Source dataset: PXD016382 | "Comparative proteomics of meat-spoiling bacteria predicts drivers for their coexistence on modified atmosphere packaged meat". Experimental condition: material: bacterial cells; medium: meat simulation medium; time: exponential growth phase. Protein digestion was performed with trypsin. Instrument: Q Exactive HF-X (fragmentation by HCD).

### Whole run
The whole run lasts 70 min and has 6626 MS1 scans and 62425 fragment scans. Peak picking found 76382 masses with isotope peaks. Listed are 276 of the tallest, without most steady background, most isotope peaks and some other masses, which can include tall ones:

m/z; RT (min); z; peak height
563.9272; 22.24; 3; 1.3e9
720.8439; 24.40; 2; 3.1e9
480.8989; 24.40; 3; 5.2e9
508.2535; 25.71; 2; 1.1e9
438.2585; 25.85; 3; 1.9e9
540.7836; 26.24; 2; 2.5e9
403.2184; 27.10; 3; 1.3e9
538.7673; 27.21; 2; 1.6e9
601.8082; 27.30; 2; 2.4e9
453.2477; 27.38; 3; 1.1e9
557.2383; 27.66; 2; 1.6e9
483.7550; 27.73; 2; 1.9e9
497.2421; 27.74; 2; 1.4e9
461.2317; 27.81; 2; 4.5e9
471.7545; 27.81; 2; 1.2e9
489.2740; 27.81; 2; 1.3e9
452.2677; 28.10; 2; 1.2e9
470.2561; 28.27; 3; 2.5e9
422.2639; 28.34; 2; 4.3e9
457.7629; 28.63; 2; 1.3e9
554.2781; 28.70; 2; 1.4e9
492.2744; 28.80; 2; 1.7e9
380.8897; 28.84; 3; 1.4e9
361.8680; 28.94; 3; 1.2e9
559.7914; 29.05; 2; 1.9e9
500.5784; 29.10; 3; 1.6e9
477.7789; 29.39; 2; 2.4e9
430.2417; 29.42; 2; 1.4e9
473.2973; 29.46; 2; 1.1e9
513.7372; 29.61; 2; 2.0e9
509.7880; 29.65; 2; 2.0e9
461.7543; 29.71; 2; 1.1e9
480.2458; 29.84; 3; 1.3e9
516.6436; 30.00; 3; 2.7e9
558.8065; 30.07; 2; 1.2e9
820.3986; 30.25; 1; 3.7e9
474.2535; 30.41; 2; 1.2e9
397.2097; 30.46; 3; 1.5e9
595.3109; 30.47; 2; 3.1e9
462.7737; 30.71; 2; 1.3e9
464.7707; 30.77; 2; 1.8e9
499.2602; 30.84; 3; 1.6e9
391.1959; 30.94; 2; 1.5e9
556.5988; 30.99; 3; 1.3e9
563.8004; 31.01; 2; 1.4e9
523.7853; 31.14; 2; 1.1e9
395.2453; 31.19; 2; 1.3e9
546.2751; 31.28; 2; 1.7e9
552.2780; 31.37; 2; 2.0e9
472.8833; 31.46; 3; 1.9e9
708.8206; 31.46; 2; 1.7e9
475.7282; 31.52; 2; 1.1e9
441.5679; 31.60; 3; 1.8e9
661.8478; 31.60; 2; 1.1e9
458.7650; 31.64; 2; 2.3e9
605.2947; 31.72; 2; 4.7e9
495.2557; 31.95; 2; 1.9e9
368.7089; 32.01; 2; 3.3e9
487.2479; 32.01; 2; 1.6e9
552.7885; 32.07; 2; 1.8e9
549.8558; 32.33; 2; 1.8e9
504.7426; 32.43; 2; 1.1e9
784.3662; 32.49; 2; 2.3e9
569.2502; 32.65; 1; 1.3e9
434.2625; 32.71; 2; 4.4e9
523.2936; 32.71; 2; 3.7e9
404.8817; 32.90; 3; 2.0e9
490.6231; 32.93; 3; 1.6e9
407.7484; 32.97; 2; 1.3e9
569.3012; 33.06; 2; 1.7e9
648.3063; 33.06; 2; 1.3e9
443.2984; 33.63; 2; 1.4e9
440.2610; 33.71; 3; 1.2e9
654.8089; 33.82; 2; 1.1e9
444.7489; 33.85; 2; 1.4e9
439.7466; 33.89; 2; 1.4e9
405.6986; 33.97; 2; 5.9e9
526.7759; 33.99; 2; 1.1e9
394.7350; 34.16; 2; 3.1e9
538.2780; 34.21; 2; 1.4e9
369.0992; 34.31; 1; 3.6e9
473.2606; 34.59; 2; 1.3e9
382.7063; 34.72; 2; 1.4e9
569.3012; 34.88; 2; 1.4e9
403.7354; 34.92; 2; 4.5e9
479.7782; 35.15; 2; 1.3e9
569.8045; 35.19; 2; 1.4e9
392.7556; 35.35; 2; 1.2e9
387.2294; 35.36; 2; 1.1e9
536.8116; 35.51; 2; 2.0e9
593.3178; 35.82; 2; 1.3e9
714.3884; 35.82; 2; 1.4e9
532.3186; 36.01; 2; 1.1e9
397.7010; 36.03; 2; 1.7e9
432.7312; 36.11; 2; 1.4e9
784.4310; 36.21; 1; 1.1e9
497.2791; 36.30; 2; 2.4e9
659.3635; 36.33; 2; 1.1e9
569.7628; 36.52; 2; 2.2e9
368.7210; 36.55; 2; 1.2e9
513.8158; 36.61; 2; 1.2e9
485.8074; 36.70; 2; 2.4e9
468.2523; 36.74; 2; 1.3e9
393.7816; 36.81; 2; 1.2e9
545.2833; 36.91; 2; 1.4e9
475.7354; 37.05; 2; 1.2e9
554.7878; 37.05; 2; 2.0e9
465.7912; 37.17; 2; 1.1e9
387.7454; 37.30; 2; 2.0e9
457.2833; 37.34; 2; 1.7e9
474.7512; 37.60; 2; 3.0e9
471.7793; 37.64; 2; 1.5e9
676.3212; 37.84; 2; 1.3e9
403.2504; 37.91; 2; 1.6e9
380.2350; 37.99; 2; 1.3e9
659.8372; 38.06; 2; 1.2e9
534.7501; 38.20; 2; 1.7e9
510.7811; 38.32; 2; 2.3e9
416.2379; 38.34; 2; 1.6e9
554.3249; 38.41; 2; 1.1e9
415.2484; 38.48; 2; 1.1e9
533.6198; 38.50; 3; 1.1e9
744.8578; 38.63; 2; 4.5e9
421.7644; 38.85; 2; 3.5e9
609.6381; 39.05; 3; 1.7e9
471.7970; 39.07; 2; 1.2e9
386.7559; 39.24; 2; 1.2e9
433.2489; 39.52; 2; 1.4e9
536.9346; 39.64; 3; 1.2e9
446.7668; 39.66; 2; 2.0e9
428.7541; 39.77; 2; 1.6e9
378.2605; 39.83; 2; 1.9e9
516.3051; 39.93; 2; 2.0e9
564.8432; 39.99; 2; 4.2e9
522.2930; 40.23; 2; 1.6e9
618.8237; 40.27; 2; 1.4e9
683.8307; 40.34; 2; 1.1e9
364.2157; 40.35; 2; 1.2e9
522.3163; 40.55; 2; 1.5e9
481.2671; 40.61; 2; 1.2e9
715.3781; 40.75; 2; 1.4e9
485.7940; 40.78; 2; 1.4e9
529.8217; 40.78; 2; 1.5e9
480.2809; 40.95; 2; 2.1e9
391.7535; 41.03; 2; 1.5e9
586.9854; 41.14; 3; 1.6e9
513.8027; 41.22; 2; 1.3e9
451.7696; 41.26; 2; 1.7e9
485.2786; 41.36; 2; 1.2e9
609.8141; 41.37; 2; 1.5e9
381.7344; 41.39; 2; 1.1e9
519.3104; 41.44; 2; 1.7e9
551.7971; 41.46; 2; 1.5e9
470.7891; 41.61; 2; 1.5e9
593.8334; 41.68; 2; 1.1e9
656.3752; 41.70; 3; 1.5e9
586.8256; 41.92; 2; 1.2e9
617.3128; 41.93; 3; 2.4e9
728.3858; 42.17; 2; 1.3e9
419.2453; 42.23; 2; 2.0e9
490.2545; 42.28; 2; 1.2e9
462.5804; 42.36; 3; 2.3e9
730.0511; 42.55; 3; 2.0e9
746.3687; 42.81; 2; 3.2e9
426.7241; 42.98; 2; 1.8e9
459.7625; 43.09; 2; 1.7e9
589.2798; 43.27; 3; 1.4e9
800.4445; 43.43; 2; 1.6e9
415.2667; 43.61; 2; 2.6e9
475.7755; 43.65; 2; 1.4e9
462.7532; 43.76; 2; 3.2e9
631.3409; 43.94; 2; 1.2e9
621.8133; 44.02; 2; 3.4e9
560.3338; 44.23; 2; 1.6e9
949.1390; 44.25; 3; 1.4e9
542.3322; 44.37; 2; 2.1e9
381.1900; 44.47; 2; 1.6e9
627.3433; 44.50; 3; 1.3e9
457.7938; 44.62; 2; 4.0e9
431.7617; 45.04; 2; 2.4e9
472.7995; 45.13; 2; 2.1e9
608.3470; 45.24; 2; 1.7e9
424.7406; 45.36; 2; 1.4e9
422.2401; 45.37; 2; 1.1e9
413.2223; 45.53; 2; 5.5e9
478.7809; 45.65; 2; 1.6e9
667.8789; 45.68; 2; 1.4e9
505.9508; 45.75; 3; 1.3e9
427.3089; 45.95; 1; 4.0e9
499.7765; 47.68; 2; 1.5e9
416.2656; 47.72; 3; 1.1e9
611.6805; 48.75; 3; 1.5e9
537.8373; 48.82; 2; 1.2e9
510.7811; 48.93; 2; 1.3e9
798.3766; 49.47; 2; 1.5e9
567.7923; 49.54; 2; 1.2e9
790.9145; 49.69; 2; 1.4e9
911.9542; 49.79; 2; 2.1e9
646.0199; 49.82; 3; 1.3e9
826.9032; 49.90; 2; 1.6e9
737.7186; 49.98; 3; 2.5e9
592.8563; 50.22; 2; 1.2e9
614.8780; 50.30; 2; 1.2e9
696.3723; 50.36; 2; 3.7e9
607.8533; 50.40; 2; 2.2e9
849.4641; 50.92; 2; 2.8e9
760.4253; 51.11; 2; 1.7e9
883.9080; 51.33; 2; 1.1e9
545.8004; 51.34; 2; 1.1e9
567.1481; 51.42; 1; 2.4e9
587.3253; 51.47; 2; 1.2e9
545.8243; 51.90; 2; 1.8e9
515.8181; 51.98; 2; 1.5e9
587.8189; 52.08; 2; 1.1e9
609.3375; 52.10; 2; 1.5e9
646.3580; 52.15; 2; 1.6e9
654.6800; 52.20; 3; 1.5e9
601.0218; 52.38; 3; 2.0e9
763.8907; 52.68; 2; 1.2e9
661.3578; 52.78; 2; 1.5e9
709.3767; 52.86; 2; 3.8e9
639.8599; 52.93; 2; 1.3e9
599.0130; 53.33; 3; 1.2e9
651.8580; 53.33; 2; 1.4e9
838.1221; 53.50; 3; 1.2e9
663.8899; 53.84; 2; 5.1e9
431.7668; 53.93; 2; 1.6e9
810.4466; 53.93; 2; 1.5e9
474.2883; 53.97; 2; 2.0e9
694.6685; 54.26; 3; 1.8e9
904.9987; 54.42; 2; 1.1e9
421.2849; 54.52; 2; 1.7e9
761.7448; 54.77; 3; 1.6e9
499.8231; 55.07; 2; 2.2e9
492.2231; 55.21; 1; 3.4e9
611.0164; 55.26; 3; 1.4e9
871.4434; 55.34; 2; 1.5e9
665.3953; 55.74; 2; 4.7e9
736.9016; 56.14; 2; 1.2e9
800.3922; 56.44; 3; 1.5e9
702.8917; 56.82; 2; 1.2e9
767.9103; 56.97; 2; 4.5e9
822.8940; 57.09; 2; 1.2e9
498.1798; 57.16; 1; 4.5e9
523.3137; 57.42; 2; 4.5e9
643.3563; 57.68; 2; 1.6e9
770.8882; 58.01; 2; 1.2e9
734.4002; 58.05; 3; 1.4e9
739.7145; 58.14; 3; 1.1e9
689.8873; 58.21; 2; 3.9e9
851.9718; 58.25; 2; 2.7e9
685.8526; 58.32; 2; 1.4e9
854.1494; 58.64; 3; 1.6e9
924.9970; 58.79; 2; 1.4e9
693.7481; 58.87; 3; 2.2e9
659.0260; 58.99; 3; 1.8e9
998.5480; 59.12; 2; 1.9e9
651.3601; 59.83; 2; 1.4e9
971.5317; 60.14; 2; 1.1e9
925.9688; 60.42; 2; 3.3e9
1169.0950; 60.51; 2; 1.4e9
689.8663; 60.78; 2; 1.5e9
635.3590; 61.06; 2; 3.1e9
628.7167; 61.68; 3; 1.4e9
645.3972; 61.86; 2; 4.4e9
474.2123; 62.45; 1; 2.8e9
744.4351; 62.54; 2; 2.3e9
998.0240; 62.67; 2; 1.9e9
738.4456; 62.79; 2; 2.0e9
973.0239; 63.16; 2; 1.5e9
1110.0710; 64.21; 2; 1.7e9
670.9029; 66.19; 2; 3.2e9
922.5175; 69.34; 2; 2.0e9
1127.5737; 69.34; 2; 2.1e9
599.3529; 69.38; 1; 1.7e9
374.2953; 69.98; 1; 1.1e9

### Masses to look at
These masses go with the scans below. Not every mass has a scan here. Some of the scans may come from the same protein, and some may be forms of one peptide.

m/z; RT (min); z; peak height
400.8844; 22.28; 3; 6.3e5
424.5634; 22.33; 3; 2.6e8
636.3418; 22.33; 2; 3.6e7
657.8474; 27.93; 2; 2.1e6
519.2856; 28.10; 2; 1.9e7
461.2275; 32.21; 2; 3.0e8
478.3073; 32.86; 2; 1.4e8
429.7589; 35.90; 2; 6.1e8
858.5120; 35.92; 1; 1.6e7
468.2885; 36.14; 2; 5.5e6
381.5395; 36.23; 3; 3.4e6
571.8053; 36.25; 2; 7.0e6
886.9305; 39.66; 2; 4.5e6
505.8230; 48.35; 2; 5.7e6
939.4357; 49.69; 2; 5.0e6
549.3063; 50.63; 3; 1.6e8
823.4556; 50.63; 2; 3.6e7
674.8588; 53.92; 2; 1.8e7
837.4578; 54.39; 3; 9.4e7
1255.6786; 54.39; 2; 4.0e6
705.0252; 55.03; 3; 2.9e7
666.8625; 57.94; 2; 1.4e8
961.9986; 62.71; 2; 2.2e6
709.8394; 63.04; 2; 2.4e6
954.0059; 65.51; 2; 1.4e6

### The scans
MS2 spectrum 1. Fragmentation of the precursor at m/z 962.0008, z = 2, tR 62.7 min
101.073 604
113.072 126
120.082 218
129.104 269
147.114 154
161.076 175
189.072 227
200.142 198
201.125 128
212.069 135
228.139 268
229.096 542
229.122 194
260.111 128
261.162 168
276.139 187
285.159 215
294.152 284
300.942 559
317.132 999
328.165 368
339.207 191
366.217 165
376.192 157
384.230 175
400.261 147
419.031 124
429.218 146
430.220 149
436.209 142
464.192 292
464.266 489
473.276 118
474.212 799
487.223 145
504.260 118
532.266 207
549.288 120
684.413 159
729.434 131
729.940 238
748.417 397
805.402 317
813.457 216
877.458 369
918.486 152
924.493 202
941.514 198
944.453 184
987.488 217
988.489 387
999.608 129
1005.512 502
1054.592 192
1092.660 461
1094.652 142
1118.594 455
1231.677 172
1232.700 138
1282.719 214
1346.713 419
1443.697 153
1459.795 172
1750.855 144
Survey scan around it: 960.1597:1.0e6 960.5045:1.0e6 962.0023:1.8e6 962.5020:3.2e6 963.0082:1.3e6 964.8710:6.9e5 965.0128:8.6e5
Annotation:
* 147.114 = y1 +K
* 294.152 = y2 +M[Oxidation]
* 464.266 = y4 +GL
* 748.417 = y7 +GNL
* 877.458 = y8 +E
* 1005.512 = y9 +Q
* 1118.594 = y10 +I
* 1231.677 = y11 +L
* 1346.713 = y12 +D
* 1459.795 = y13 +L
* 189.072 = b2 +GM
* 317.132 = b3 +Q
* 464.192 = b4 +F
* 805.402 = b7 +LDL
* 918.486 = b8 +I
* 129.104 = y1-H2O
* 276.139 = y2-H2O
* 400.261 = y4-CH4SO
* 684.413 = y7-CH4SO
* 813.457 = y8-CH4SO
* 430.220 = y8-H2O²⁺
* 941.514 = y9-CH4SO
* 987.488 = y9-H2O
* 988.489 = y9-NH3
* 1282.719 = y12-CH4SO
* 924.493 = y16-H2O²⁺
* 161.076 = a2
* 436.209 = a4
* 285.159 = internal-GNL
* 376.192 = internal-FLD
* 101.073 = imm(Q)
* 120.082 = imm(F)
Ranked matches:
  GMQFLDLIQEGNLGLM[Oxidation]K (confidence 0.70)
  GMQFLDLIQEGNIGLM[Oxidation]K (confidence 0.30)
Protein: RNA polymerase sigma factor SigA (rpoD, A0AAW9K4B5)

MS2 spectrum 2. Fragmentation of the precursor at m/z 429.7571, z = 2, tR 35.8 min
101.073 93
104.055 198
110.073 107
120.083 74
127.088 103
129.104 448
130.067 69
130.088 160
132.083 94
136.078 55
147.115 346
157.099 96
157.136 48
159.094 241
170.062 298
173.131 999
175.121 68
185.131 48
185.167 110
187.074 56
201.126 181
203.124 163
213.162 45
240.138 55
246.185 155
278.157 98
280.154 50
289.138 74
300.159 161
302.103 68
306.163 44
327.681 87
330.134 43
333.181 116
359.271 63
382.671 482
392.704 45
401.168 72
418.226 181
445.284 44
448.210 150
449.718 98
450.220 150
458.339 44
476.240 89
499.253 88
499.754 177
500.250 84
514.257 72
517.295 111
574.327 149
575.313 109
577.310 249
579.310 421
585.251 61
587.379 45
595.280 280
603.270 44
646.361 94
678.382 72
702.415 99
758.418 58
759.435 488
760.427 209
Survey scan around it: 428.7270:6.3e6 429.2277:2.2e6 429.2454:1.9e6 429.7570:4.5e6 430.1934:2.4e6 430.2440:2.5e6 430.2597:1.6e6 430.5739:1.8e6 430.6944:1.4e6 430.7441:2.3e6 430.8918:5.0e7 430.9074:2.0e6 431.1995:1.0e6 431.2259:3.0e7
Annotation:
* 147.115 = y1 +K
* 246.185 = y2 +V
* 359.271 = y3 +L
* 458.339 = y4 +V
* 587.379 = y5 +E
* 702.415 = y6 +D
* 759.435 = y7 +G
* 157.099 = b2 +VG
* 401.168 = b4 +DE
* 130.088 = y1-NH3
* 129.104 = a2
* 302.103 = internal-GDE
Ranked matches:
  VGDEVLVK (confidence 0.99)
Protein: S1 domain-containing RNA-binding protein (RAK27_04210, A0AAW9JZX4)

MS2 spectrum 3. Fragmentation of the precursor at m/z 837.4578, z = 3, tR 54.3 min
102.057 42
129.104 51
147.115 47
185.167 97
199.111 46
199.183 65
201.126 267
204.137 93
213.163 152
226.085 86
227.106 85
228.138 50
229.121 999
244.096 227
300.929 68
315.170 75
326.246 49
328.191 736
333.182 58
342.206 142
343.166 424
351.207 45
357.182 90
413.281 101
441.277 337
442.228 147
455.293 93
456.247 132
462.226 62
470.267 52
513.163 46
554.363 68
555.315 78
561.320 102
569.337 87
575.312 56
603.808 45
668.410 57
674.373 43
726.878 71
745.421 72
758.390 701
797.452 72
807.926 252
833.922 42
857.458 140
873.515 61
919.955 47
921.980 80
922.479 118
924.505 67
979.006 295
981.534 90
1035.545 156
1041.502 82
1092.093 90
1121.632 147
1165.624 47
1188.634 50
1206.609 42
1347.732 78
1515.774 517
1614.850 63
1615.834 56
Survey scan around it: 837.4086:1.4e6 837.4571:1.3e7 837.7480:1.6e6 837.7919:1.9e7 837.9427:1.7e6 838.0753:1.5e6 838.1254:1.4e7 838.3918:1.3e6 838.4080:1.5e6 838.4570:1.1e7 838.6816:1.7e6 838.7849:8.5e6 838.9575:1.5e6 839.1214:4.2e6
Annotation:
* 147.115 = y1 +K
* 204.137 = y2 +G
* 333.182 = y3 +E
* 462.226 = y4 +E
* 575.312 = y5 +L
* 745.421 = y7 +GI
* 873.515 = y8 +K
* 1188.634 = y11 +EAD
* 1515.774 = y14 +PTE
* 758.390 = y14²⁺
* 1614.850 = y15 +V
* 807.926 = y15²⁺
* 857.458 = y16²⁺ +V
* 921.980 = y17²⁺ +E
* 979.006 = y18²⁺ +N
* 1035.545 = y19²⁺ +I
* 1092.093 = y20²⁺ +L
* 229.121 = b2 +VE
* 328.191 = b3 +V
* 441.277 = b4 +L
* 554.363 = b5 +I
* 668.410 = b6 +N
* 797.452 = b7 +E
* 129.104 = y1-H2O
* 315.170 = y3-H2O
* 201.126 = a2
* 413.281 = a4
* 185.167 = internal-VL-CO
* 199.111 = internal-PT
* 213.163 = internal-VL
* 226.085 = internal-NE-H2O
* 228.138 = internal-IN
* 244.096 = internal-NE
* 326.246 = internal-VLI
* 342.206 = internal-EVL
* 343.166 = internal-NEV
* 357.182 = internal-INE
* 455.293 = internal-EVLI
* 470.267 = internal-LINE
* 102.057 = imm(E)
* 922.479 = y17²⁺+i
Ranked matches:
  VEVLINEVVPTEEADKGILEEGK (confidence 0.99)
Protein: DUF1149 family protein (RAK27_00700, A0AAW9JY84)
Probably mixed in: ILHTLTNMGPSPEPNLTVLYSSK, 3+, precursor 838.12. Ions: b8 924.505, b9 981.534, y10 1121.632, b11 1165.624, y12 1347.732

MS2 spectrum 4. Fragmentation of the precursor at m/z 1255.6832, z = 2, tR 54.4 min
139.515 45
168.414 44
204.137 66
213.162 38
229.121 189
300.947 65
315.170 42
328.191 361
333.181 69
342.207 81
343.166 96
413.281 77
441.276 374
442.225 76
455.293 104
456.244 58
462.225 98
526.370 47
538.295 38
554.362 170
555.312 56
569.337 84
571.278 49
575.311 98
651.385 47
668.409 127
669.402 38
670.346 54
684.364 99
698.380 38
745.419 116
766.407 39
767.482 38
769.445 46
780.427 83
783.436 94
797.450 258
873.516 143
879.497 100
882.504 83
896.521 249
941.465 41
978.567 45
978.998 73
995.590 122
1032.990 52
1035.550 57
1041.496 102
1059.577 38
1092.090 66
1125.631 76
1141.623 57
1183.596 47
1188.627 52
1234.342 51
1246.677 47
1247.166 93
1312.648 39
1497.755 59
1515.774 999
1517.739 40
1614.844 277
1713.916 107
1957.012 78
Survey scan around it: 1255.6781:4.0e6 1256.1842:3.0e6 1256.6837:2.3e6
Same neutral mass as scan 3, in a different charge state and at about the same time. Recurring here: that scan's y7, y8, y11, y14, y15, y18²⁺, y19²⁺ and y20²⁺.
Annotation:
* 204.137 = y2 +GK
* 333.181 = y3 +E
* 462.225 = y4 +E
* 575.311 = y5 +L
* 745.419 = y7 +GI
* 873.516 = y8 +K
* 1059.577 = y10 +AD
* 1188.627 = y11 +E
* 1515.774 = y14 +PTE
* 1614.844 = y15 +V
* 1713.916 = y16 +V
* 1957.012 = y18 +NE
* 978.998 = y18²⁺
* 1035.550 = y19²⁺ +I
* 1092.090 = y20²⁺ +L
* 1141.623 = y21²⁺ +V
* 229.121 = b2 +VE
* 328.191 = b3 +V
* 441.276 = b4 +L
* 554.362 = b5 +I
* 668.409 = b6 +N
* 797.450 = b7 +E
* 896.521 = b8 +V
* 995.590 = b9 +V
* 315.170 = y3-H2O
* 1497.755 = y14-H2O
* 651.385 = b6-NH3
* 780.427 = b7-NH3
* 879.497 = b8-NH3
* 978.567 = b9-NH3
* 413.281 = a4
* 526.370 = a5
* 1246.677 = precursor-H2O²⁺
* 1247.166 = precursor-NH3²⁺
* 213.162 = internal-VL
* 342.207 = internal-EVL
* 343.166 = internal-NEV
* 455.293 = internal-EVLI
Ranked matches:
  VEVLINEVVPTEEADKGILEEGK (confidence 0.99)
Protein: DUF1149 family protein (RAK27_00700, A0AAW9JY84)

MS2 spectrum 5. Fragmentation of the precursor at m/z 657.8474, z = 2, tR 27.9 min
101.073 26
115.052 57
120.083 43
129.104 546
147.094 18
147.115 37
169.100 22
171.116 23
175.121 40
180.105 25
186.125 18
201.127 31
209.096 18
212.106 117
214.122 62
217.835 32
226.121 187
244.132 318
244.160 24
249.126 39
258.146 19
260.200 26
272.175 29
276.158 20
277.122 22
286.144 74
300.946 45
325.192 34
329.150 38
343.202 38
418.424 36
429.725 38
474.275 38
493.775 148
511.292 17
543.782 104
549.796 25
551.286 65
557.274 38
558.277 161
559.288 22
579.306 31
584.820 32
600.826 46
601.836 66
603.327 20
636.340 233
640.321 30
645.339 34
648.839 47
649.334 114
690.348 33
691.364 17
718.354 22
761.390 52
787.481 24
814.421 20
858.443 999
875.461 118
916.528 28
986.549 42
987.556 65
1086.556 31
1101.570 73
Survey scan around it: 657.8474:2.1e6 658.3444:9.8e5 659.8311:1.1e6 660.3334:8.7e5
Annotation:
* 175.121 = y1 +R
* 272.175 = y2 +P
* 474.275 = y4 +TT
* 690.348 = y6 +SE
* 761.390 = y7 +A
* 858.443 = y8 +P
* 429.725 = y8²⁺
* 986.549 = y9 +K
* 493.775 = y9²⁺
* 1101.570 = y10 +D
* 551.286 = y10²⁺
* 600.826 = y11²⁺ +V
* 115.052 = b1 +[Carbamyl]-A
* 214.122 = b2 +V
* 329.150 = b3 +D
* 186.125 = a2
* 648.839 = precursor-H2O²⁺
* 649.334 = precursor-NH3²⁺
* 343.202 = internal-VDK
Ranked matches:
  [Carbamyl]-AVDKPASETTPR (confidence 0.85)
  something unlisted (confidence 0.15)
Protein: S1 domain-containing RNA-binding protein (RAK27_04210, A0AAW9JZX4)

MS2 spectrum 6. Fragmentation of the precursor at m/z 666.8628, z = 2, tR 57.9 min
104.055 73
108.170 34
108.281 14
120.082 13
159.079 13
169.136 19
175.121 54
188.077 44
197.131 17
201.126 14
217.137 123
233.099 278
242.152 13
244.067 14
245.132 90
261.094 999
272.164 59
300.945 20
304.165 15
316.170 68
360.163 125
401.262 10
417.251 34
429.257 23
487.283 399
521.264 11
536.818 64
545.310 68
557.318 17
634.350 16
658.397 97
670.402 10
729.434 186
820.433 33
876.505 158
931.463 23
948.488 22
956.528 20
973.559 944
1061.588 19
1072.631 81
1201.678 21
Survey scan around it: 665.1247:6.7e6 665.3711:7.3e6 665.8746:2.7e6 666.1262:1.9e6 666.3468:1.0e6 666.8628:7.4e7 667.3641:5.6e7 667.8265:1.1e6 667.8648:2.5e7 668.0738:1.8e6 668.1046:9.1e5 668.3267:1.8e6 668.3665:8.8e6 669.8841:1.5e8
Annotation:
* 175.121 = y1 +R
* 304.165 = y2 +E
* 417.251 = y3 +L
* 545.310 = y4 +Q
* 658.397 = y5 +L
* 729.434 = y6 +A
* 876.505 = y7 +F
* 973.559 = y8 +P
* 487.283 = y8²⁺
* 1072.631 = y9 +V
* 536.818 = y9²⁺
* 1201.678 = y10 +E
* 261.094 = b2 +ME
* 360.163 = b3 +V
* 956.528 = y8-NH3
* 233.099 = a2
* 169.136 = internal-VP-CO
* 197.131 = internal-VP
* 217.137 = internal-PF-CO
* 242.152 = internal-LQ
* 245.132 = internal-PF
* 316.170 = internal-PFA
* 429.257 = internal-PFAL
* 557.318 = internal-PFALQ
* 670.402 = internal-PFALQL
* 104.055 = imm(M)
* 120.082 = imm(F)
Ranked matches:
  MEVPFALQLER (confidence 0.99)
Protein: DUF1149 family protein (RAK27_00700, A0AAW9JY84)
Probably mixed in: TGLIQWLDTTGK, 2+, precursor 666.87. Ions: b2 159.079, b3 272.164, y5 521.264, y6 634.350, y7 820.433, y8 948.488

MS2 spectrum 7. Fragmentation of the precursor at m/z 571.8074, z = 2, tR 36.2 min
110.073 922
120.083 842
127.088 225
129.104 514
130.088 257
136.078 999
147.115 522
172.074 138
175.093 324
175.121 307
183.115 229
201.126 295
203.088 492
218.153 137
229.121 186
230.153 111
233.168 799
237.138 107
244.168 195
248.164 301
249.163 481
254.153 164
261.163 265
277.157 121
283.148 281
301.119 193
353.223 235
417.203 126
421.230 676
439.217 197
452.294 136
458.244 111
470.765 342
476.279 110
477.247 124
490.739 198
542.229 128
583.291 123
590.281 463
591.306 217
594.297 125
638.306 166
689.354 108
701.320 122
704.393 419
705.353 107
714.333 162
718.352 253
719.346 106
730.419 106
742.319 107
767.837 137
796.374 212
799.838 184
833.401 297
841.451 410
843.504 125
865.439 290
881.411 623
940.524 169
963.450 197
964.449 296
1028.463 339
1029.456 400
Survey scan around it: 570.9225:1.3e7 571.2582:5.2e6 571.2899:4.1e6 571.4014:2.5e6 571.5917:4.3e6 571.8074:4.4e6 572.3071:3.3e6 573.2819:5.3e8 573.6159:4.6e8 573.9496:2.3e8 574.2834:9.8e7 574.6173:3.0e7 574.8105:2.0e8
Annotation:
* 147.115 = y1 +K
* 248.164 = y2 +T
* 476.279 = y4 +EV
* 591.306 = y5 +D
* 704.393 = y6 +I
* 841.451 = y7 +H
* 421.230 = y7²⁺
* 940.524 = y8 +V
* 470.765 = y8²⁺
* 203.088 = b2 +AM
* 439.217 = b4 +VH
* 796.374 = b7 +IDE
* 129.104 = y1-H2O
* 130.088 = y1-NH3
* 230.153 = y2-H2O
* 175.093 = a2
* 110.073 = imm(H)
Ranked matches:
  AMVHIDEVTK (confidence 0.99)
Protein: RNA polymerase sigma factor SigA (rpoD, A0AAW9K4B5)

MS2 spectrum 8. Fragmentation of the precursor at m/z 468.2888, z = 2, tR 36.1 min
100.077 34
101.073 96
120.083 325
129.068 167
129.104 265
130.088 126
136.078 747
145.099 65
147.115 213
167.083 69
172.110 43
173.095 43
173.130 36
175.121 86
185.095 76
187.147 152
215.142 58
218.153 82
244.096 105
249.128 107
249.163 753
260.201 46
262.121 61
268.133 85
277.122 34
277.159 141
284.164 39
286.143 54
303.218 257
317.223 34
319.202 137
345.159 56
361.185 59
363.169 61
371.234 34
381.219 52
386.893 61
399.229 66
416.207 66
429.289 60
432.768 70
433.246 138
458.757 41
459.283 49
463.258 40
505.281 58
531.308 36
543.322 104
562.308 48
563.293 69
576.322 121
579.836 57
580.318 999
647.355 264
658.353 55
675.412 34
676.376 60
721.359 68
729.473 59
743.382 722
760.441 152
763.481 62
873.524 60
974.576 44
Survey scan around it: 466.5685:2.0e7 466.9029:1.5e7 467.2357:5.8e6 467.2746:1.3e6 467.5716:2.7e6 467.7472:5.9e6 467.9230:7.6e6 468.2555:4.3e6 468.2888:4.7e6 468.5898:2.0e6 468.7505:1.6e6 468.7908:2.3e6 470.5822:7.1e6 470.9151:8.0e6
Annotation:
* 147.115 = y1 +K
* 260.201 = y2 +L
* 763.481 = y6
* 432.768 = y7²⁺ +T
* 173.095 = b2 +AT
* 563.293 = b5 +DKF
* 676.376 = b6 +I
* 129.104 = y1-H2O
* 130.088 = y1-NH3
* 145.099 = a2
* 459.283 = precursor-H2O²⁺
* 120.083 = imm(F)
Ranked matches:
  ATDKFILK (confidence 0.90)
Protein: RNA polymerase sigma factor SigA (rpoD, A0AAW9K4B5)

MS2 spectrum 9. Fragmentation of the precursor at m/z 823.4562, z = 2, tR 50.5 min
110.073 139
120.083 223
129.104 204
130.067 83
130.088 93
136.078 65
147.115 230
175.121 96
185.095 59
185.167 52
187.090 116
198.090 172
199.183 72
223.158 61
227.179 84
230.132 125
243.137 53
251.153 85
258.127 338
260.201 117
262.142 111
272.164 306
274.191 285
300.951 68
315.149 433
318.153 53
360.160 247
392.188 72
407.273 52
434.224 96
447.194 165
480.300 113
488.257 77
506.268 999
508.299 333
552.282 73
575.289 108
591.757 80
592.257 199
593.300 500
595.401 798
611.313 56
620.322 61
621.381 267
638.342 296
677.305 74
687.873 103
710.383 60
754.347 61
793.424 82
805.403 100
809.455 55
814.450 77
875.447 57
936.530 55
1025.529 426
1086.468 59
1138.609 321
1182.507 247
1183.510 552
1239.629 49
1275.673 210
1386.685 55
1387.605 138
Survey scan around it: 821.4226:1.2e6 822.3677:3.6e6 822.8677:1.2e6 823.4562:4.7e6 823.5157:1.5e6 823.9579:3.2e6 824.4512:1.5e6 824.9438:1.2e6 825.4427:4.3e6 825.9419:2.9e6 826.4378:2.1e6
Annotation:
* 147.115 = y1 +K
* 260.201 = y2 +I
* 407.273 = y3 +F
* 710.383 = y6 +SDT
* 809.455 = y7 +V
* 1025.529 = y9 +SE
* 1138.609 = y10 +I
* 1275.673 = y11 +H
* 638.342 = y11²⁺
* 687.873 = y12²⁺ +V
* 272.164 = b3 +TGL
* 508.299 = b5 +VH
* 621.381 = b6 +I
* 936.530 = b9 +SEV
* 1239.629 = b12 +SDT
* 620.322 = b12²⁺
* 129.104 = y1-H2O
* 130.088 = y1-NH3
* 611.313 = b12-H2O²⁺
* 480.300 = a5
* 814.450 = precursor-H2O²⁺
* 110.073 = imm(H)
* 120.083 = imm(F)
Ranked matches:
  TGLVHISEVSDTFIK (confidence 0.99)
Protein: S1 domain-containing RNA-binding protein (RAK27_04210, A0AAW9JZX4)

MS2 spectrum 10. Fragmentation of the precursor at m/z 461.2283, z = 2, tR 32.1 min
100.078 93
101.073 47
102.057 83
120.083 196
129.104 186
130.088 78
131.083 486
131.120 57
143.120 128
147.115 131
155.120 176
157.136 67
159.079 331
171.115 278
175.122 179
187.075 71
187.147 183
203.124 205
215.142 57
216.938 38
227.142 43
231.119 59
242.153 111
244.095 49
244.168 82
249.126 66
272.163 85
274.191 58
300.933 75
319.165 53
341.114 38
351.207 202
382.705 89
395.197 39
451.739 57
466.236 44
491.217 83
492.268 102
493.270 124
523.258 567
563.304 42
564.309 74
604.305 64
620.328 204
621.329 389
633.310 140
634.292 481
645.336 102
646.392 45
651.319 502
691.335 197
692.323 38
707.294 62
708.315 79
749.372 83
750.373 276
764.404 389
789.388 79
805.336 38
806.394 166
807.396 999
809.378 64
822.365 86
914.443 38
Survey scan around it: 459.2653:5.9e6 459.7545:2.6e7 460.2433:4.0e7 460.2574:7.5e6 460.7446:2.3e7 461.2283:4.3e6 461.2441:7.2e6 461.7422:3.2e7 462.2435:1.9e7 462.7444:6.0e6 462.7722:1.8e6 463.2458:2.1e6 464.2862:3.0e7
Annotation:
* 147.115 = y1 +K
* 319.165 = y3 +DG
* 491.217 = y5 +GD
* 604.305 = y6 +I
* 691.335 = y7 +S
* 231.119 = b2 +VM
* 129.104 = y1-H2O
* 130.088 = y1-NH3
* 203.124 = a2
Ranked matches:
  VMSIGDDGK (confidence 0.90)
Protein: S1 domain-containing RNA-binding protein (RAK27_04210, A0AAW9JZX4)

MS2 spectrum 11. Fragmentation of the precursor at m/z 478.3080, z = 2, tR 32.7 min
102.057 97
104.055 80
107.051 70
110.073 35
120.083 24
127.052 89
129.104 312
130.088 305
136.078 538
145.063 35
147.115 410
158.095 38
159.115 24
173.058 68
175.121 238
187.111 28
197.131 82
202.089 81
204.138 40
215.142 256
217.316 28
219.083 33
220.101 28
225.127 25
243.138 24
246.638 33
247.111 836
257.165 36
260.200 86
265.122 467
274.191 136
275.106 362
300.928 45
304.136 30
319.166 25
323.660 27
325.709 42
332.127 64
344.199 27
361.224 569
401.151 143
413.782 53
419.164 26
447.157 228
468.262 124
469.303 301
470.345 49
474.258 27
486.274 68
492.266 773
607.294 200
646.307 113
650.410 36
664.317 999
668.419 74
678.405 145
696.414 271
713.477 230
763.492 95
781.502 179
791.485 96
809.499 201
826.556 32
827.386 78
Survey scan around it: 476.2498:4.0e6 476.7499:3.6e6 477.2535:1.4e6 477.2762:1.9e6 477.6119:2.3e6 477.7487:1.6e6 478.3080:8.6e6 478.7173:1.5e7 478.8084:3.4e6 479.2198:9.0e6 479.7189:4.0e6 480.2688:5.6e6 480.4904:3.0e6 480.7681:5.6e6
Annotation:
* 147.115 = y1 +K
* 260.200 = y2 +I
* 470.345 = y4 +PL
* 713.477 = y6 +SR
* 826.556 = y7 +L
* 413.782 = y7²⁺
* 243.138 = b2 +EL
* 486.274 = b4 +SR
* 696.414 = b6 +PL
* 809.499 = b7 +I
* 129.104 = y1-H2O
* 130.088 = y1-NH3
* 225.127 = b2-H2O
* 468.262 = b4-H2O
* 678.405 = b6-H2O
* 791.485 = b7-H2O
* 102.057 = a1
* 215.142 = a2
* 668.419 = a6
* 781.502 = a7
* 469.303 = precursor-H2O²⁺
Ranked matches:
  ELSRPLIK (confidence 0.85)
  something unlisted (confidence 0.15)
Protein: DUF1149 family protein (RAK27_00700, A0AAW9JY84)
Probably mixed in: EYGDMSVR, 2+, precursor 478.72. Ions: y1 175.121, y2 274.191, y3 361.224, y4 492.266, y5 607.294, y6 664.317, y7 827.386

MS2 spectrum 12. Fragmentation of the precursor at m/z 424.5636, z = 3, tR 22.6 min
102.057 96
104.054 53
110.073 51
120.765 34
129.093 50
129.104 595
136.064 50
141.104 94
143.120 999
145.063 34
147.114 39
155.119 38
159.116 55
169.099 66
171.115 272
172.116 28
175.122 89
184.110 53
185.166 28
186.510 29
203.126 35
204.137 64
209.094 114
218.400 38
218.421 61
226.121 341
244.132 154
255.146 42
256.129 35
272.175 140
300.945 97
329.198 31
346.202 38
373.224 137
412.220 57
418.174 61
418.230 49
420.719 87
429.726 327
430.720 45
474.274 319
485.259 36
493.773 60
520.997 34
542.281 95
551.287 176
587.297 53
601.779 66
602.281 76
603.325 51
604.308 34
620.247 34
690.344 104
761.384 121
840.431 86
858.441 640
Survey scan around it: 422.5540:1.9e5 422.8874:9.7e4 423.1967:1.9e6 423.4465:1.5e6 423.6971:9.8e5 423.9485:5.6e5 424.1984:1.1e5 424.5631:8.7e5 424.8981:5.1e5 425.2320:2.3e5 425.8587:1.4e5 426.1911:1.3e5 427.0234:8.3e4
Against scan 5, this peptide measures about 43.01 Da lighter. Shared peaks include scan 5's y2, y4, y6, y7, y8, y8²⁺, y9²⁺ and y10²⁺. Moved by the same mass: that scan's b2 to 171.115.
Annotation:
* 175.122 = y1 +R
* 272.175 = y2 +P
* 373.224 = y3 +T
* 474.274 = y4 +T
* 603.325 = y5 +E
* 690.344 = y6 +S
* 761.384 = y7 +A
* 858.441 = y8 +P
* 429.726 = y8²⁺
* 493.773 = y9²⁺ +K
* 551.287 = y10²⁺ +D
* 171.115 = b2 +AV
* 255.146 = y2-NH3
* 840.431 = y8-H2O
* 420.719 = y8-H2O²⁺
* 485.259 = y9-NH3²⁺
* 542.281 = y10-H2O²⁺
* 143.120 = a2
* 141.104 = internal-PA-CO
* 169.099 = internal-PA
* 244.132 = internal-DK
* 102.057 = imm(E)
Ranked matches:
  AVDKPASETTPR (confidence 0.99)
Protein: S1 domain-containing RNA-binding protein (RAK27_04210, A0AAW9JZX4)

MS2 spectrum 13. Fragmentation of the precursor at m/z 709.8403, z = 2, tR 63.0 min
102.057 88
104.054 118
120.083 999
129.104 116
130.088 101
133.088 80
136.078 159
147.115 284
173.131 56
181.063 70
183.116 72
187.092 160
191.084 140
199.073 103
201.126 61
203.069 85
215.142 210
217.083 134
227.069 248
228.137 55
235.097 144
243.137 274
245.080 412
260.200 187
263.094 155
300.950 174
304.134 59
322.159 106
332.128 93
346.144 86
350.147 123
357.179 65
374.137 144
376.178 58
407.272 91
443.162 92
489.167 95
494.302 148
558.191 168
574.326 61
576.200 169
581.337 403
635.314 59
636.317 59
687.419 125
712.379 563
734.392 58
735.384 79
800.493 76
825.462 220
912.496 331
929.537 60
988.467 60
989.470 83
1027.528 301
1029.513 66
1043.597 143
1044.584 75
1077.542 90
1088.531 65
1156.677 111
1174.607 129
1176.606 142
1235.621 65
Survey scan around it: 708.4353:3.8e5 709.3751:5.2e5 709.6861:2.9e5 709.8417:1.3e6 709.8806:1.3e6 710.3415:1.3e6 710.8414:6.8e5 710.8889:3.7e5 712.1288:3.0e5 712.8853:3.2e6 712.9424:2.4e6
Annotation:
* 147.115 = y1 +K
* 260.200 = y2 +I
* 407.272 = y3 +F
* 494.302 = y4 +S
* 581.337 = y5 +S
* 712.379 = y6 +M
* 825.462 = y7 +L
* 912.496 = y8 +S
* 1027.528 = y9 +D
* 1174.607 = y10 +F
* 245.080 = b2 +ED
* 129.104 = y1-H2O
* 130.088 = y1-NH3
* 636.317 = y11-H2O²⁺
* 227.069 = b2-H2O
* 374.137 = b3-H2O
* 489.167 = b4-H2O
* 576.200 = b5-H2O
* 102.057 = a1
* 217.083 = a2
* 173.131 = internal-SL-CO
* 183.116 = internal-SL-H2O
* 201.126 = internal-SL
* 203.069 = internal-DS
* 104.054 = imm(M)
* 120.083 = imm(F)
Ranked matches:
  EDFDSLMSSFIK (confidence 0.99)
Protein: S1 domain-containing RNA-binding protein (RAK27_04210, A0AAW9JZX4)
Probably mixed in: MMLNEILNEALK, 2+, precursor 709.88. Ions: b2 263.094, b3 376.178, y5 574.326, y7 800.493, y8 929.537, b9 1088.531, y10 1156.677

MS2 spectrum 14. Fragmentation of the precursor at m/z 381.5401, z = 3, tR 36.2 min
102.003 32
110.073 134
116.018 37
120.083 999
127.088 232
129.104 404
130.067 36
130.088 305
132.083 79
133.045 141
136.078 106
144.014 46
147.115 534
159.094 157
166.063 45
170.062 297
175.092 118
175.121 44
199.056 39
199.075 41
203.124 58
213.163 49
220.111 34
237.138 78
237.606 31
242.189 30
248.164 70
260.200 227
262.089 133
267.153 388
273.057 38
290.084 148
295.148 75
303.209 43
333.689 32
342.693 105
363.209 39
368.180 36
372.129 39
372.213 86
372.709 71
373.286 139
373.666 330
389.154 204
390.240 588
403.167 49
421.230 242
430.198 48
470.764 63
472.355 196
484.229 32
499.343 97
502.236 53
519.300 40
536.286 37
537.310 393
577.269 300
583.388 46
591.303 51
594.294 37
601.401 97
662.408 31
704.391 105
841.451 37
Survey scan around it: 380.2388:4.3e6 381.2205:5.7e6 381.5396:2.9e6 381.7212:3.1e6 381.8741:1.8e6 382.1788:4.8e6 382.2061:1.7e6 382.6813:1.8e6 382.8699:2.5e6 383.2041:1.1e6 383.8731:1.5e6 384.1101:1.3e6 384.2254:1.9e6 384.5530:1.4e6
The same neutral mass as scan 7, in a different charge state and at about the same time. Recurring here: scan 7's y1, y2, y5, y6, y7, y7²⁺ and y8²⁺.
Annotation:
* 147.115 = y1 +K
* 248.164 = y2 +T
* 591.303 = y5 +DEV
* 704.391 = y6 +I
* 841.451 = y7 +H
* 421.230 = y7²⁺
* 470.764 = y8²⁺ +V
* 536.286 = y9²⁺ +M
* 220.111 = b4²⁺
* 129.104 = y1-H2O
* 130.088 = y1-NH3
* 175.092 = a2
* 110.073 = imm(H)
Ranked matches:
  AMVHIDEVTK (confidence 0.99)
Protein: RNA polymerase sigma factor SigA (rpoD, A0AAW9K4B5)

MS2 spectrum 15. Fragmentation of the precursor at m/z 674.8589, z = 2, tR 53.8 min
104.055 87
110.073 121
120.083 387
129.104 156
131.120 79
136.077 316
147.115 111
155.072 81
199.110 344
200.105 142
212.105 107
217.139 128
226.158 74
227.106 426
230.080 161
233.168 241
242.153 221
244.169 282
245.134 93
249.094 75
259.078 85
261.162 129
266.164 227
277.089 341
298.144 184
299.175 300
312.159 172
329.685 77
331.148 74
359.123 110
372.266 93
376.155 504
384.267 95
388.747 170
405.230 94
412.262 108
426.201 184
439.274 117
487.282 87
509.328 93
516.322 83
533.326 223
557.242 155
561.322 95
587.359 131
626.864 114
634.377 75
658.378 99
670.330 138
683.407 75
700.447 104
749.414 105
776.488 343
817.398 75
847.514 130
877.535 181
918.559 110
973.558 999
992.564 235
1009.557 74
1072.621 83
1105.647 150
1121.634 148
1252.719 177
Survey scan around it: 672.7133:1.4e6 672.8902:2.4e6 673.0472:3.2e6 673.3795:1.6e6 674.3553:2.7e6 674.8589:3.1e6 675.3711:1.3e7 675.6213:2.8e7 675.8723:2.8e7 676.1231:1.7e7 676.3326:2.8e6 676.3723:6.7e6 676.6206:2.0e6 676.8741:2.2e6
Compared with scan 6, the neutral mass is about 15.99 Da heavier. Shared peaks include scan 6's y8, y8²⁺ and y9. Moved by the same mass: that scan's b2 to 277.089, b3 to 376.155.
Annotation:
* 658.378 = y5
* 973.558 = y8 +PFA
* 487.282 = y8²⁺
* 1072.621 = y9 +V
* 277.089 = b2 +M[Oxidation]E
* 376.155 = b3 +V
* 259.078 = b2-H2O
* 312.159 = b3-CH4SO
* 249.094 = a2
* 104.055 = imm(M)
* 120.083 = imm(F)
Ranked matches:
  M[Oxidation]EVPFALQLER (confidence 0.50)
  DNEAAFLAGVAAAK at M+1 (confidence 0.15)
  something unlisted (confidence 0.35)
Protein: DUF1149 family protein (RAK27_00700, A0AAW9JY84), if the peptide is right

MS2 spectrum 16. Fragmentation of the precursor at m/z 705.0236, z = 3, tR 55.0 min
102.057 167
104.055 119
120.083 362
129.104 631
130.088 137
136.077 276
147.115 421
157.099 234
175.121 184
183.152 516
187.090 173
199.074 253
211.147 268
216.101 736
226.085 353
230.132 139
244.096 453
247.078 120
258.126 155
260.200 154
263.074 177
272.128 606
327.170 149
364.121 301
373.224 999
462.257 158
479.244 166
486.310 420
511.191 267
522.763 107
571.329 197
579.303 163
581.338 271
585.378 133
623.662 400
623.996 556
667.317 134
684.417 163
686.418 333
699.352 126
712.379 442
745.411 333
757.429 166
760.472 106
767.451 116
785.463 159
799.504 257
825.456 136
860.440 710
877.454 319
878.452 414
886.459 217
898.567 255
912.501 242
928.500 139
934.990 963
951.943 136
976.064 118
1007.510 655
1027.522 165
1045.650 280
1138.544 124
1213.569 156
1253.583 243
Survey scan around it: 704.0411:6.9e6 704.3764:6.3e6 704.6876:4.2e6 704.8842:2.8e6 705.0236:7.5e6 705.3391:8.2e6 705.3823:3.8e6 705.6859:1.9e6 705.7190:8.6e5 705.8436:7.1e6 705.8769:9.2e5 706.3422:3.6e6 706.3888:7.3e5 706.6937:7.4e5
Annotation:
* 147.115 = y1 +K
* 260.200 = y2 +I
* 581.338 = y5 +SSF
* 712.379 = y6 +M
* 825.456 = y7 +L
* 912.501 = y8 +S
* 1027.522 = y9 +D
* 886.459 = y15²⁺
* 934.990 = y16²⁺ +P
* 623.662 = y16³⁺
* 244.096 = b2 +NE
* 129.104 = y1-H2O
* 130.088 = y1-NH3
* 877.454 = y15-H2O²⁺
* 226.085 = b2-H2O
* 216.101 = a2
* 102.057 = imm(E)
* 104.055 = imm(M)
* 120.083 = imm(F)
* 623.996 = y16³⁺+i
Ranked matches:
  NEPPKKEDFDSLMSSFIK at M+1 (confidence 0.99)
Protein: S1 domain-containing RNA-binding protein (RAK27_04210, A0AAW9JZX4)

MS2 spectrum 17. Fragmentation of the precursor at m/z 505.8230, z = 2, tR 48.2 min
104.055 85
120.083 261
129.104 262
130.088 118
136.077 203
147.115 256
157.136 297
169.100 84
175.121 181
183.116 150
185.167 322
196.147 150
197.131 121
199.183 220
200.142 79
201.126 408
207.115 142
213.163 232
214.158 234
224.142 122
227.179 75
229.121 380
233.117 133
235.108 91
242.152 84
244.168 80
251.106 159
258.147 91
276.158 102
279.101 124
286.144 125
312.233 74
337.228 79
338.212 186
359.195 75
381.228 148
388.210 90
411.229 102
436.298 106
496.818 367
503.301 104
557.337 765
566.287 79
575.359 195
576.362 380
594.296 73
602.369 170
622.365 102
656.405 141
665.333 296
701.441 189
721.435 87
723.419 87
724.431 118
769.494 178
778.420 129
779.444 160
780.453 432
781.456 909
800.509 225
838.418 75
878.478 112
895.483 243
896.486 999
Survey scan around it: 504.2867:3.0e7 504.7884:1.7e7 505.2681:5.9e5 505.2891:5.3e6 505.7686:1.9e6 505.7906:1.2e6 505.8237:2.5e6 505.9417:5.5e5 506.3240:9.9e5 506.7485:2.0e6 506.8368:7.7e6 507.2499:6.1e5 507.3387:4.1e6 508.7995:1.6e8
Annotation:
* 147.115 = y1 +K
* 276.158 = y2 +E
* 557.337 = y5 +PAI
* 656.405 = y6 +V
* 769.494 = y7 +L
* 242.152 = b2 +QL
* 129.104 = y1-H2O
* 130.088 = y1-NH3
* 258.147 = y2-H2O
* 224.142 = b2-H2O
* 337.228 = b3-H2O
* 338.212 = b3-NH3
* 436.298 = b4-H2O
* 214.158 = a2
* 496.818 = precursor-H2O²⁺
* 411.229 = internal-PAIE
Ranked matches:
  QLLVPAIEK (confidence 0.99)
Protein: RNA polymerase sigma factor SigA (rpoD, A0AAW9K4B5)

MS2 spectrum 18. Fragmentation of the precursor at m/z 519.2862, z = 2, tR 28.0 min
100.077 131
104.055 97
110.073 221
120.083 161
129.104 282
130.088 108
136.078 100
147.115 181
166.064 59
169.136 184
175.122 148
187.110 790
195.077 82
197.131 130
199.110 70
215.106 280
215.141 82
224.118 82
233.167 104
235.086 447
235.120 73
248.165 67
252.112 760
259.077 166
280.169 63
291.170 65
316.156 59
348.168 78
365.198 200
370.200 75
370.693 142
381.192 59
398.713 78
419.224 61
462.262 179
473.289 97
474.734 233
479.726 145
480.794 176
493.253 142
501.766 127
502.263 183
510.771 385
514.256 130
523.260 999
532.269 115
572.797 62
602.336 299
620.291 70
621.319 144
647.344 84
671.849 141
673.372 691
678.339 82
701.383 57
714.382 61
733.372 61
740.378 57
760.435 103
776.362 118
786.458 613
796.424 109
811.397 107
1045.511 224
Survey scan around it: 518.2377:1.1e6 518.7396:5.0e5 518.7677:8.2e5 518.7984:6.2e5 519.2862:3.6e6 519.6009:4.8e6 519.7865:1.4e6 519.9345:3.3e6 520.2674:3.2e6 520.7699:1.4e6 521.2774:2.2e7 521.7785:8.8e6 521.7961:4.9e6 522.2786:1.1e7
Annotation:
* 175.122 = y1 +R
* 473.289 = y4 +ANL
* 602.336 = y5 +E
* 673.372 = y6 +A
* 786.458 = y7 +L
* 462.262 = y8²⁺ +H
* 252.112 = b2 +NH
* 365.198 = b3 +L
* 235.086 = b2-NH3
* 348.168 = b3-NH3
* 224.118 = a2
* 510.771 = precursor-NH3²⁺
* 110.073 = imm(H)
Ranked matches:
  NHLAEANLR (confidence 0.99)
Protein: RNA polymerase sigma factor SigA (rpoD, A0AAW9K4B5)

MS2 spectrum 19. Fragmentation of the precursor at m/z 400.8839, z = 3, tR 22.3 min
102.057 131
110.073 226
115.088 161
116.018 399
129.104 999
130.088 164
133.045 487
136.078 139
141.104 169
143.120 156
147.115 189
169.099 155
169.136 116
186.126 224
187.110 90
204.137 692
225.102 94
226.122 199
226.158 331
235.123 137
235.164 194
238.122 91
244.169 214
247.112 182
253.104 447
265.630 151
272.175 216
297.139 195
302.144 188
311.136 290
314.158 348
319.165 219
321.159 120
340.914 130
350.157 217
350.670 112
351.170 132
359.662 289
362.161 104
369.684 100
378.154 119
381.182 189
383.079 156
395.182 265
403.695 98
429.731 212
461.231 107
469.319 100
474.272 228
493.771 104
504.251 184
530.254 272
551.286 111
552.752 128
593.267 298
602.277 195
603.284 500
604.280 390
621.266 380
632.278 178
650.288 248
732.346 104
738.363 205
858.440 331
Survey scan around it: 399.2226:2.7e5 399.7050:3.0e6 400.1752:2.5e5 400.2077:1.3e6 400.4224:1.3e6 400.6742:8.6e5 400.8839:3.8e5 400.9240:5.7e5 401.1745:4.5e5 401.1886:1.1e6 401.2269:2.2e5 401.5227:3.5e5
Compared with scan 12, this peptide measures about 71.04 Da lighter. The peaks in common include scan 12's y2, y4, y8, y9²⁺ and y10²⁺.
Annotation:
* 272.175 = y2 +PR
* 474.272 = y4 +TT
* 858.440 = y8
* 493.771 = y9²⁺ +K
* 551.286 = y10²⁺ +D
* 187.110 = a2
* 102.057 = imm(E)
Ranked matches:
  VDKPASETTPR (confidence 0.90)
Protein: S1 domain-containing RNA-binding protein (RAK27_04210, A0AAW9JZX4)

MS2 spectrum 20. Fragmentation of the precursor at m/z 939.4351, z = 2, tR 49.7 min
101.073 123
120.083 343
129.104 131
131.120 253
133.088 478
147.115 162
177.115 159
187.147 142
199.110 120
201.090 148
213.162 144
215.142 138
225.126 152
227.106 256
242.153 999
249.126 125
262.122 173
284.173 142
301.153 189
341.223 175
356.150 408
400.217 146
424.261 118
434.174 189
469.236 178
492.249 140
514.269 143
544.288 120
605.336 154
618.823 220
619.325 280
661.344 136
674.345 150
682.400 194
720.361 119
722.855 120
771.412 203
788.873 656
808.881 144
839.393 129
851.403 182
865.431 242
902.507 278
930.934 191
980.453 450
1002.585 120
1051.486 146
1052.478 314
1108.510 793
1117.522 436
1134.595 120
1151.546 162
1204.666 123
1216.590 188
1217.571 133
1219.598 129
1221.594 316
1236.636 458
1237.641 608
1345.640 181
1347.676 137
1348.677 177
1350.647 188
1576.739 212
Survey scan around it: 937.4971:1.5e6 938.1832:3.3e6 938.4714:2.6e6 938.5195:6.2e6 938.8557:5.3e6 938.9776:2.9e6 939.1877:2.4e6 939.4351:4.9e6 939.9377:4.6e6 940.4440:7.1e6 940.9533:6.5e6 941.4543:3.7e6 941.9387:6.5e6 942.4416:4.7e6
Annotation:
* 492.249 = y4
* 605.336 = y5 +L
* 720.361 = y6 +D
* 851.403 = y7 +M
* 980.453 = y8 +E
* 1051.486 = y9 +A
* 1108.510 = y10 +G
* 1221.594 = y11 +L
* 1350.647 = y12 +E
* 1576.739 = y14 +PE
* 788.873 = y14²⁺
* 839.393 = y15²⁺ +T
* 201.090 = b2 +EA
* 930.934 = precursor-NH3²⁺
* 242.153 = internal-LGA
* 356.150 = internal-PEE
* 469.236 = internal-PEEL
Ranked matches:
  EATPEELGAEMDLSTER (confidence 0.99)
Protein: RNA polymerase sigma factor SigA (rpoD, A0AAW9K4B5)

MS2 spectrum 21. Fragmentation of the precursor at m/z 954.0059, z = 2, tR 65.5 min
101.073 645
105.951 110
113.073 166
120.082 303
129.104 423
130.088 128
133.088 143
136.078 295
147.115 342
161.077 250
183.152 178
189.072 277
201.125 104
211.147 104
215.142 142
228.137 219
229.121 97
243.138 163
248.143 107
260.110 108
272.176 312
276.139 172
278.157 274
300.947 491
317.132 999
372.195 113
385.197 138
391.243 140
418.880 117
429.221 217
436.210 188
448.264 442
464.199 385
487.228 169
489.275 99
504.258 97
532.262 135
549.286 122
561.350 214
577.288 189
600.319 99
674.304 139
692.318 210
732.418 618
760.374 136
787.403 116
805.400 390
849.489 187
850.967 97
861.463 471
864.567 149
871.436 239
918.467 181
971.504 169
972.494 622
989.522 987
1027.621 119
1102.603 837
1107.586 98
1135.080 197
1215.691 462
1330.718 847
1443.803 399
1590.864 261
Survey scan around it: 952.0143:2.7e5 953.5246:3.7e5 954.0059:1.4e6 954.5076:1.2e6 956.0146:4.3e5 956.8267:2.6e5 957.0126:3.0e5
Annotation:
* 147.115 = y1 +K
* 278.157 = y2 +M
* 391.243 = y3 +L
* 448.264 = y4 +G
* 561.350 = y5 +L
* 732.418 = y7 +GN
* 861.463 = y8 +E
* 989.522 = y9 +Q
* 1102.603 = y10 +I
* 1215.691 = y11 +L
* 1330.718 = y12 +D
* 1443.803 = y13 +L
* 1590.864 = y14 +F
* 189.072 = b2 +GM
* 317.132 = b3 +Q
* 464.199 = b4 +F
* 577.288 = b5 +L
* 692.318 = b6 +D
* 805.400 = b7 +L
* 129.104 = y1-H2O
* 130.088 = y1-NH3
* 971.504 = y9-H2O
* 972.494 = y9-NH3
* 850.967 = y15-H2O²⁺
* 674.304 = b6-H2O
* 161.077 = a2
* 436.210 = a4
* 201.125 = internal-LD-CO
* 228.137 = internal-NL
* 229.121 = internal-LD
* 248.143 = internal-QF-CO
* 260.110 = internal-MQ
* 276.139 = internal-QF
* 489.275 = internal-FLDL
* 101.073 = imm(Q)
* 120.082 = imm(F)
Ranked matches:
  GMQFLDLIQEGNLGLMK (confidence 0.70)
  GMQFLDLIQEGNIGLMK (confidence 0.30)
Protein: RNA polymerase sigma factor SigA (rpoD, A0AAW9K4B5)

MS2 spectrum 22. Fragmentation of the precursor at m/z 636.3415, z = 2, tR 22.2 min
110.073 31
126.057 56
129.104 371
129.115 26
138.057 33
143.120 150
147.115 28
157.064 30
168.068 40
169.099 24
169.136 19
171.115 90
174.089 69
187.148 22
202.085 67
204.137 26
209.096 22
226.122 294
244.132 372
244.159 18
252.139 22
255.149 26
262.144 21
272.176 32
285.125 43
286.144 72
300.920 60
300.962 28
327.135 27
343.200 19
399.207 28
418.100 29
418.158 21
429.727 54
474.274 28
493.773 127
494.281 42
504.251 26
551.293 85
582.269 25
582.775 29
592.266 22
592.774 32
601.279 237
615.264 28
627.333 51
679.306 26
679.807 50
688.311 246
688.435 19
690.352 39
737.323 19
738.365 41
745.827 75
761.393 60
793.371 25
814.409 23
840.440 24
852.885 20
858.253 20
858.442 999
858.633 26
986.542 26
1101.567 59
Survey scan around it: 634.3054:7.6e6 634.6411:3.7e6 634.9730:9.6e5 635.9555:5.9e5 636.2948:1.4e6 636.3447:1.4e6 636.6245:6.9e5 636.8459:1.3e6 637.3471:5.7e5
The same neutral mass as scan 12, in a different charge state and at about the same time. Shared peaks include that scan's y2, y4, y6, y7, y8, y8²⁺, y9²⁺ and y10²⁺.
Annotation:
* 272.176 = y2 +PR
* 474.274 = y4 +TT
* 690.352 = y6 +SE
* 761.393 = y7 +A
* 858.442 = y8 +P
* 429.727 = y8²⁺
* 986.542 = y9 +K
* 493.773 = y9²⁺
* 1101.567 = y10 +D
* 551.293 = y10²⁺
* 171.115 = b2 +AV
* 286.144 = b3 +D
* 255.149 = y2-NH3
* 840.440 = y8-H2O
* 143.120 = a2
* 627.333 = precursor-H2O²⁺
* 343.200 = internal-VDK
* 129.115 = imm(R)
Ranked matches:
  AVDKPASETTPR (confidence 0.99)
Protein: S1 domain-containing RNA-binding protein (RAK27_04210, A0AAW9JZX4)

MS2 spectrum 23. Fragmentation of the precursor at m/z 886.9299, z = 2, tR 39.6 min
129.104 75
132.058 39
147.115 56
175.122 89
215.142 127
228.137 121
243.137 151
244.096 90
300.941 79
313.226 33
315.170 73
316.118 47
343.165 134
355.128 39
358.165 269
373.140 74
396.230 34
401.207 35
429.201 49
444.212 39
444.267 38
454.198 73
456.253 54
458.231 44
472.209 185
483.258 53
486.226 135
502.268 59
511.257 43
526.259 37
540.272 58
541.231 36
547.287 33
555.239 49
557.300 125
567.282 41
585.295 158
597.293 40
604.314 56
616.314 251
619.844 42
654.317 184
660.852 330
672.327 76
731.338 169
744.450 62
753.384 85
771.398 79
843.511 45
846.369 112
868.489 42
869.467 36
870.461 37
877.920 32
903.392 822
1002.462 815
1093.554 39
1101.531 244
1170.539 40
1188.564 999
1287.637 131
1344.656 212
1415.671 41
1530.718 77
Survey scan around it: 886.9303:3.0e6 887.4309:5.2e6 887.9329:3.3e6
Annotation:
* 175.122 = y1 +R
* 502.268 = y4 +PTE
* 616.314 = y6 +GG
* 731.338 = y7 +D
* 846.369 = y8 +D
* 903.392 = y9 +G
* 1002.462 = y10 +V
* 1101.531 = y11 +V
* 1188.564 = y12 +S
* 1287.637 = y13 +V
* 1344.656 = y14 +G
* 1530.718 = y16 +DA
* 243.137 = b2 +IE
* 358.165 = b3 +D
* 429.201 = b4 +A
* 486.226 = b5 +G
* 585.295 = b6 +V
* 672.327 = b7 +S
* 771.398 = b8 +V
* 870.461 = b9 +V
* 567.282 = b6-H2O
* 654.317 = b7-H2O
* 753.384 = b8-H2O
* 215.142 = a2
* 401.207 = a4
* 458.231 = a5
* 557.300 = a6
* 877.920 = precursor-H2O²⁺
* 228.137 = internal-AGV
* 244.096 = internal-DAG
* 315.170 = internal-AGVS
* 316.118 = internal-EDA
* 343.165 = internal-DAGV
* 373.140 = internal-EDAG
Ranked matches:
  IEDAGVSVVGDDGGPTER (confidence 0.99)
Protein: RNA polymerase sigma factor SigA (rpoD, A0AAW9K4B5)

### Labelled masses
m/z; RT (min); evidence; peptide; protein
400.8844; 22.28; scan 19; VDKPASETTPR; S1 domain-containing RNA-binding protein (A0AAW9JZX4)
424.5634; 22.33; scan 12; AVDKPASETTPR; S1 domain-containing RNA-binding protein (A0AAW9JZX4)
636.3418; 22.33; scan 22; AVDKPASETTPR; S1 domain-containing RNA-binding protein (A0AAW9JZX4)
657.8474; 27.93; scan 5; [Carbamyl]-AVDKPASETTPR; S1 domain-containing RNA-binding protein (A0AAW9JZX4)
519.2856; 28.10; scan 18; NHLAEANLR; rpoD
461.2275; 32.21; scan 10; VMSIGDDGK; S1 domain-containing RNA-binding protein (A0AAW9JZX4)
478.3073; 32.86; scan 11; ELSRPLIK; DUF1149 family protein (A0AAW9JY84)
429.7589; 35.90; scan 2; VGDEVLVK; S1 domain-containing RNA-binding protein (A0AAW9JZX4)
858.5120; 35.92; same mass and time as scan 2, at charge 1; VGDEVLVK; S1 domain-containing RNA-binding protein (A0AAW9JZX4)
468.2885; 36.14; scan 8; ATDKFILK; rpoD
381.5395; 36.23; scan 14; AMVHIDEVTK; rpoD
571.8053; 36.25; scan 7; AMVHIDEVTK; rpoD
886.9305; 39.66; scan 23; IEDAGVSVVGDDGGPTER; rpoD
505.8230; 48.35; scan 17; QLLVPAIEK; rpoD
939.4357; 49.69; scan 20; EATPEELGAEMDLSTER; rpoD
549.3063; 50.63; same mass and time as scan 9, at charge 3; TGLVHISEVSDTFIK; S1 domain-containing RNA-binding protein (A0AAW9JZX4)
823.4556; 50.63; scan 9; TGLVHISEVSDTFIK; S1 domain-containing RNA-binding protein (A0AAW9JZX4)
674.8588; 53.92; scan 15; M[Oxidation]EVPFALQLER (uncertain); DUF1149 family protein (A0AAW9JY84), if the peptide is right
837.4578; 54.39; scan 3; VEVLINEVVPTEEADKGILEEGK; DUF1149 family protein (A0AAW9JY84)
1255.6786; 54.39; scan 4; VEVLINEVVPTEEADKGILEEGK; DUF1149 family protein (A0AAW9JY84)
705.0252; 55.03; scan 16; NEPPKKEDFDSLMSSFIK at M+1; S1 domain-containing RNA-binding protein (A0AAW9JZX4)
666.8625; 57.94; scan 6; MEVPFALQLER; DUF1149 family protein (A0AAW9JY84)
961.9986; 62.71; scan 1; GMQFLDLIQEGNLGLM[Oxidation]K (I or L uncertain); rpoD
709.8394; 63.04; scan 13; EDFDSLMSSFIK; S1 domain-containing RNA-binding protein (A0AAW9JZX4)
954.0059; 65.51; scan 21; GMQFLDLIQEGNLGLMK (I or L uncertain); rpoD

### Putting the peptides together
- Scans 1, 7, 8, 14, 17, 18, 20, 21 and 23: 7 peptides of RNA polymerase sigma factor SigA (rpoD, A0AAW9K4B5). These scans cover residues 15-22, 27-36, 56-82, 136-144, 157-173 and 236-252 of its 370 residues.
- Scans 2, 5, 9, 10, 12, 13, 16, 19 and 22: 7 peptides of S1 domain-containing RNA-binding protein (RAK27_04210, A0AAW9JZX4). These scans cover residues 30-44, 52-68, 76-87 and 125-142 of its 167 residues.
- Scans 3, 4, 6 and 11: 3 peptides of DUF1149 family protein (RAK27_00700, A0AAW9JY84). These scans cover residues 28-50, 54-64 and 94-101 of its 125 residues. Scan 15 may belong here too.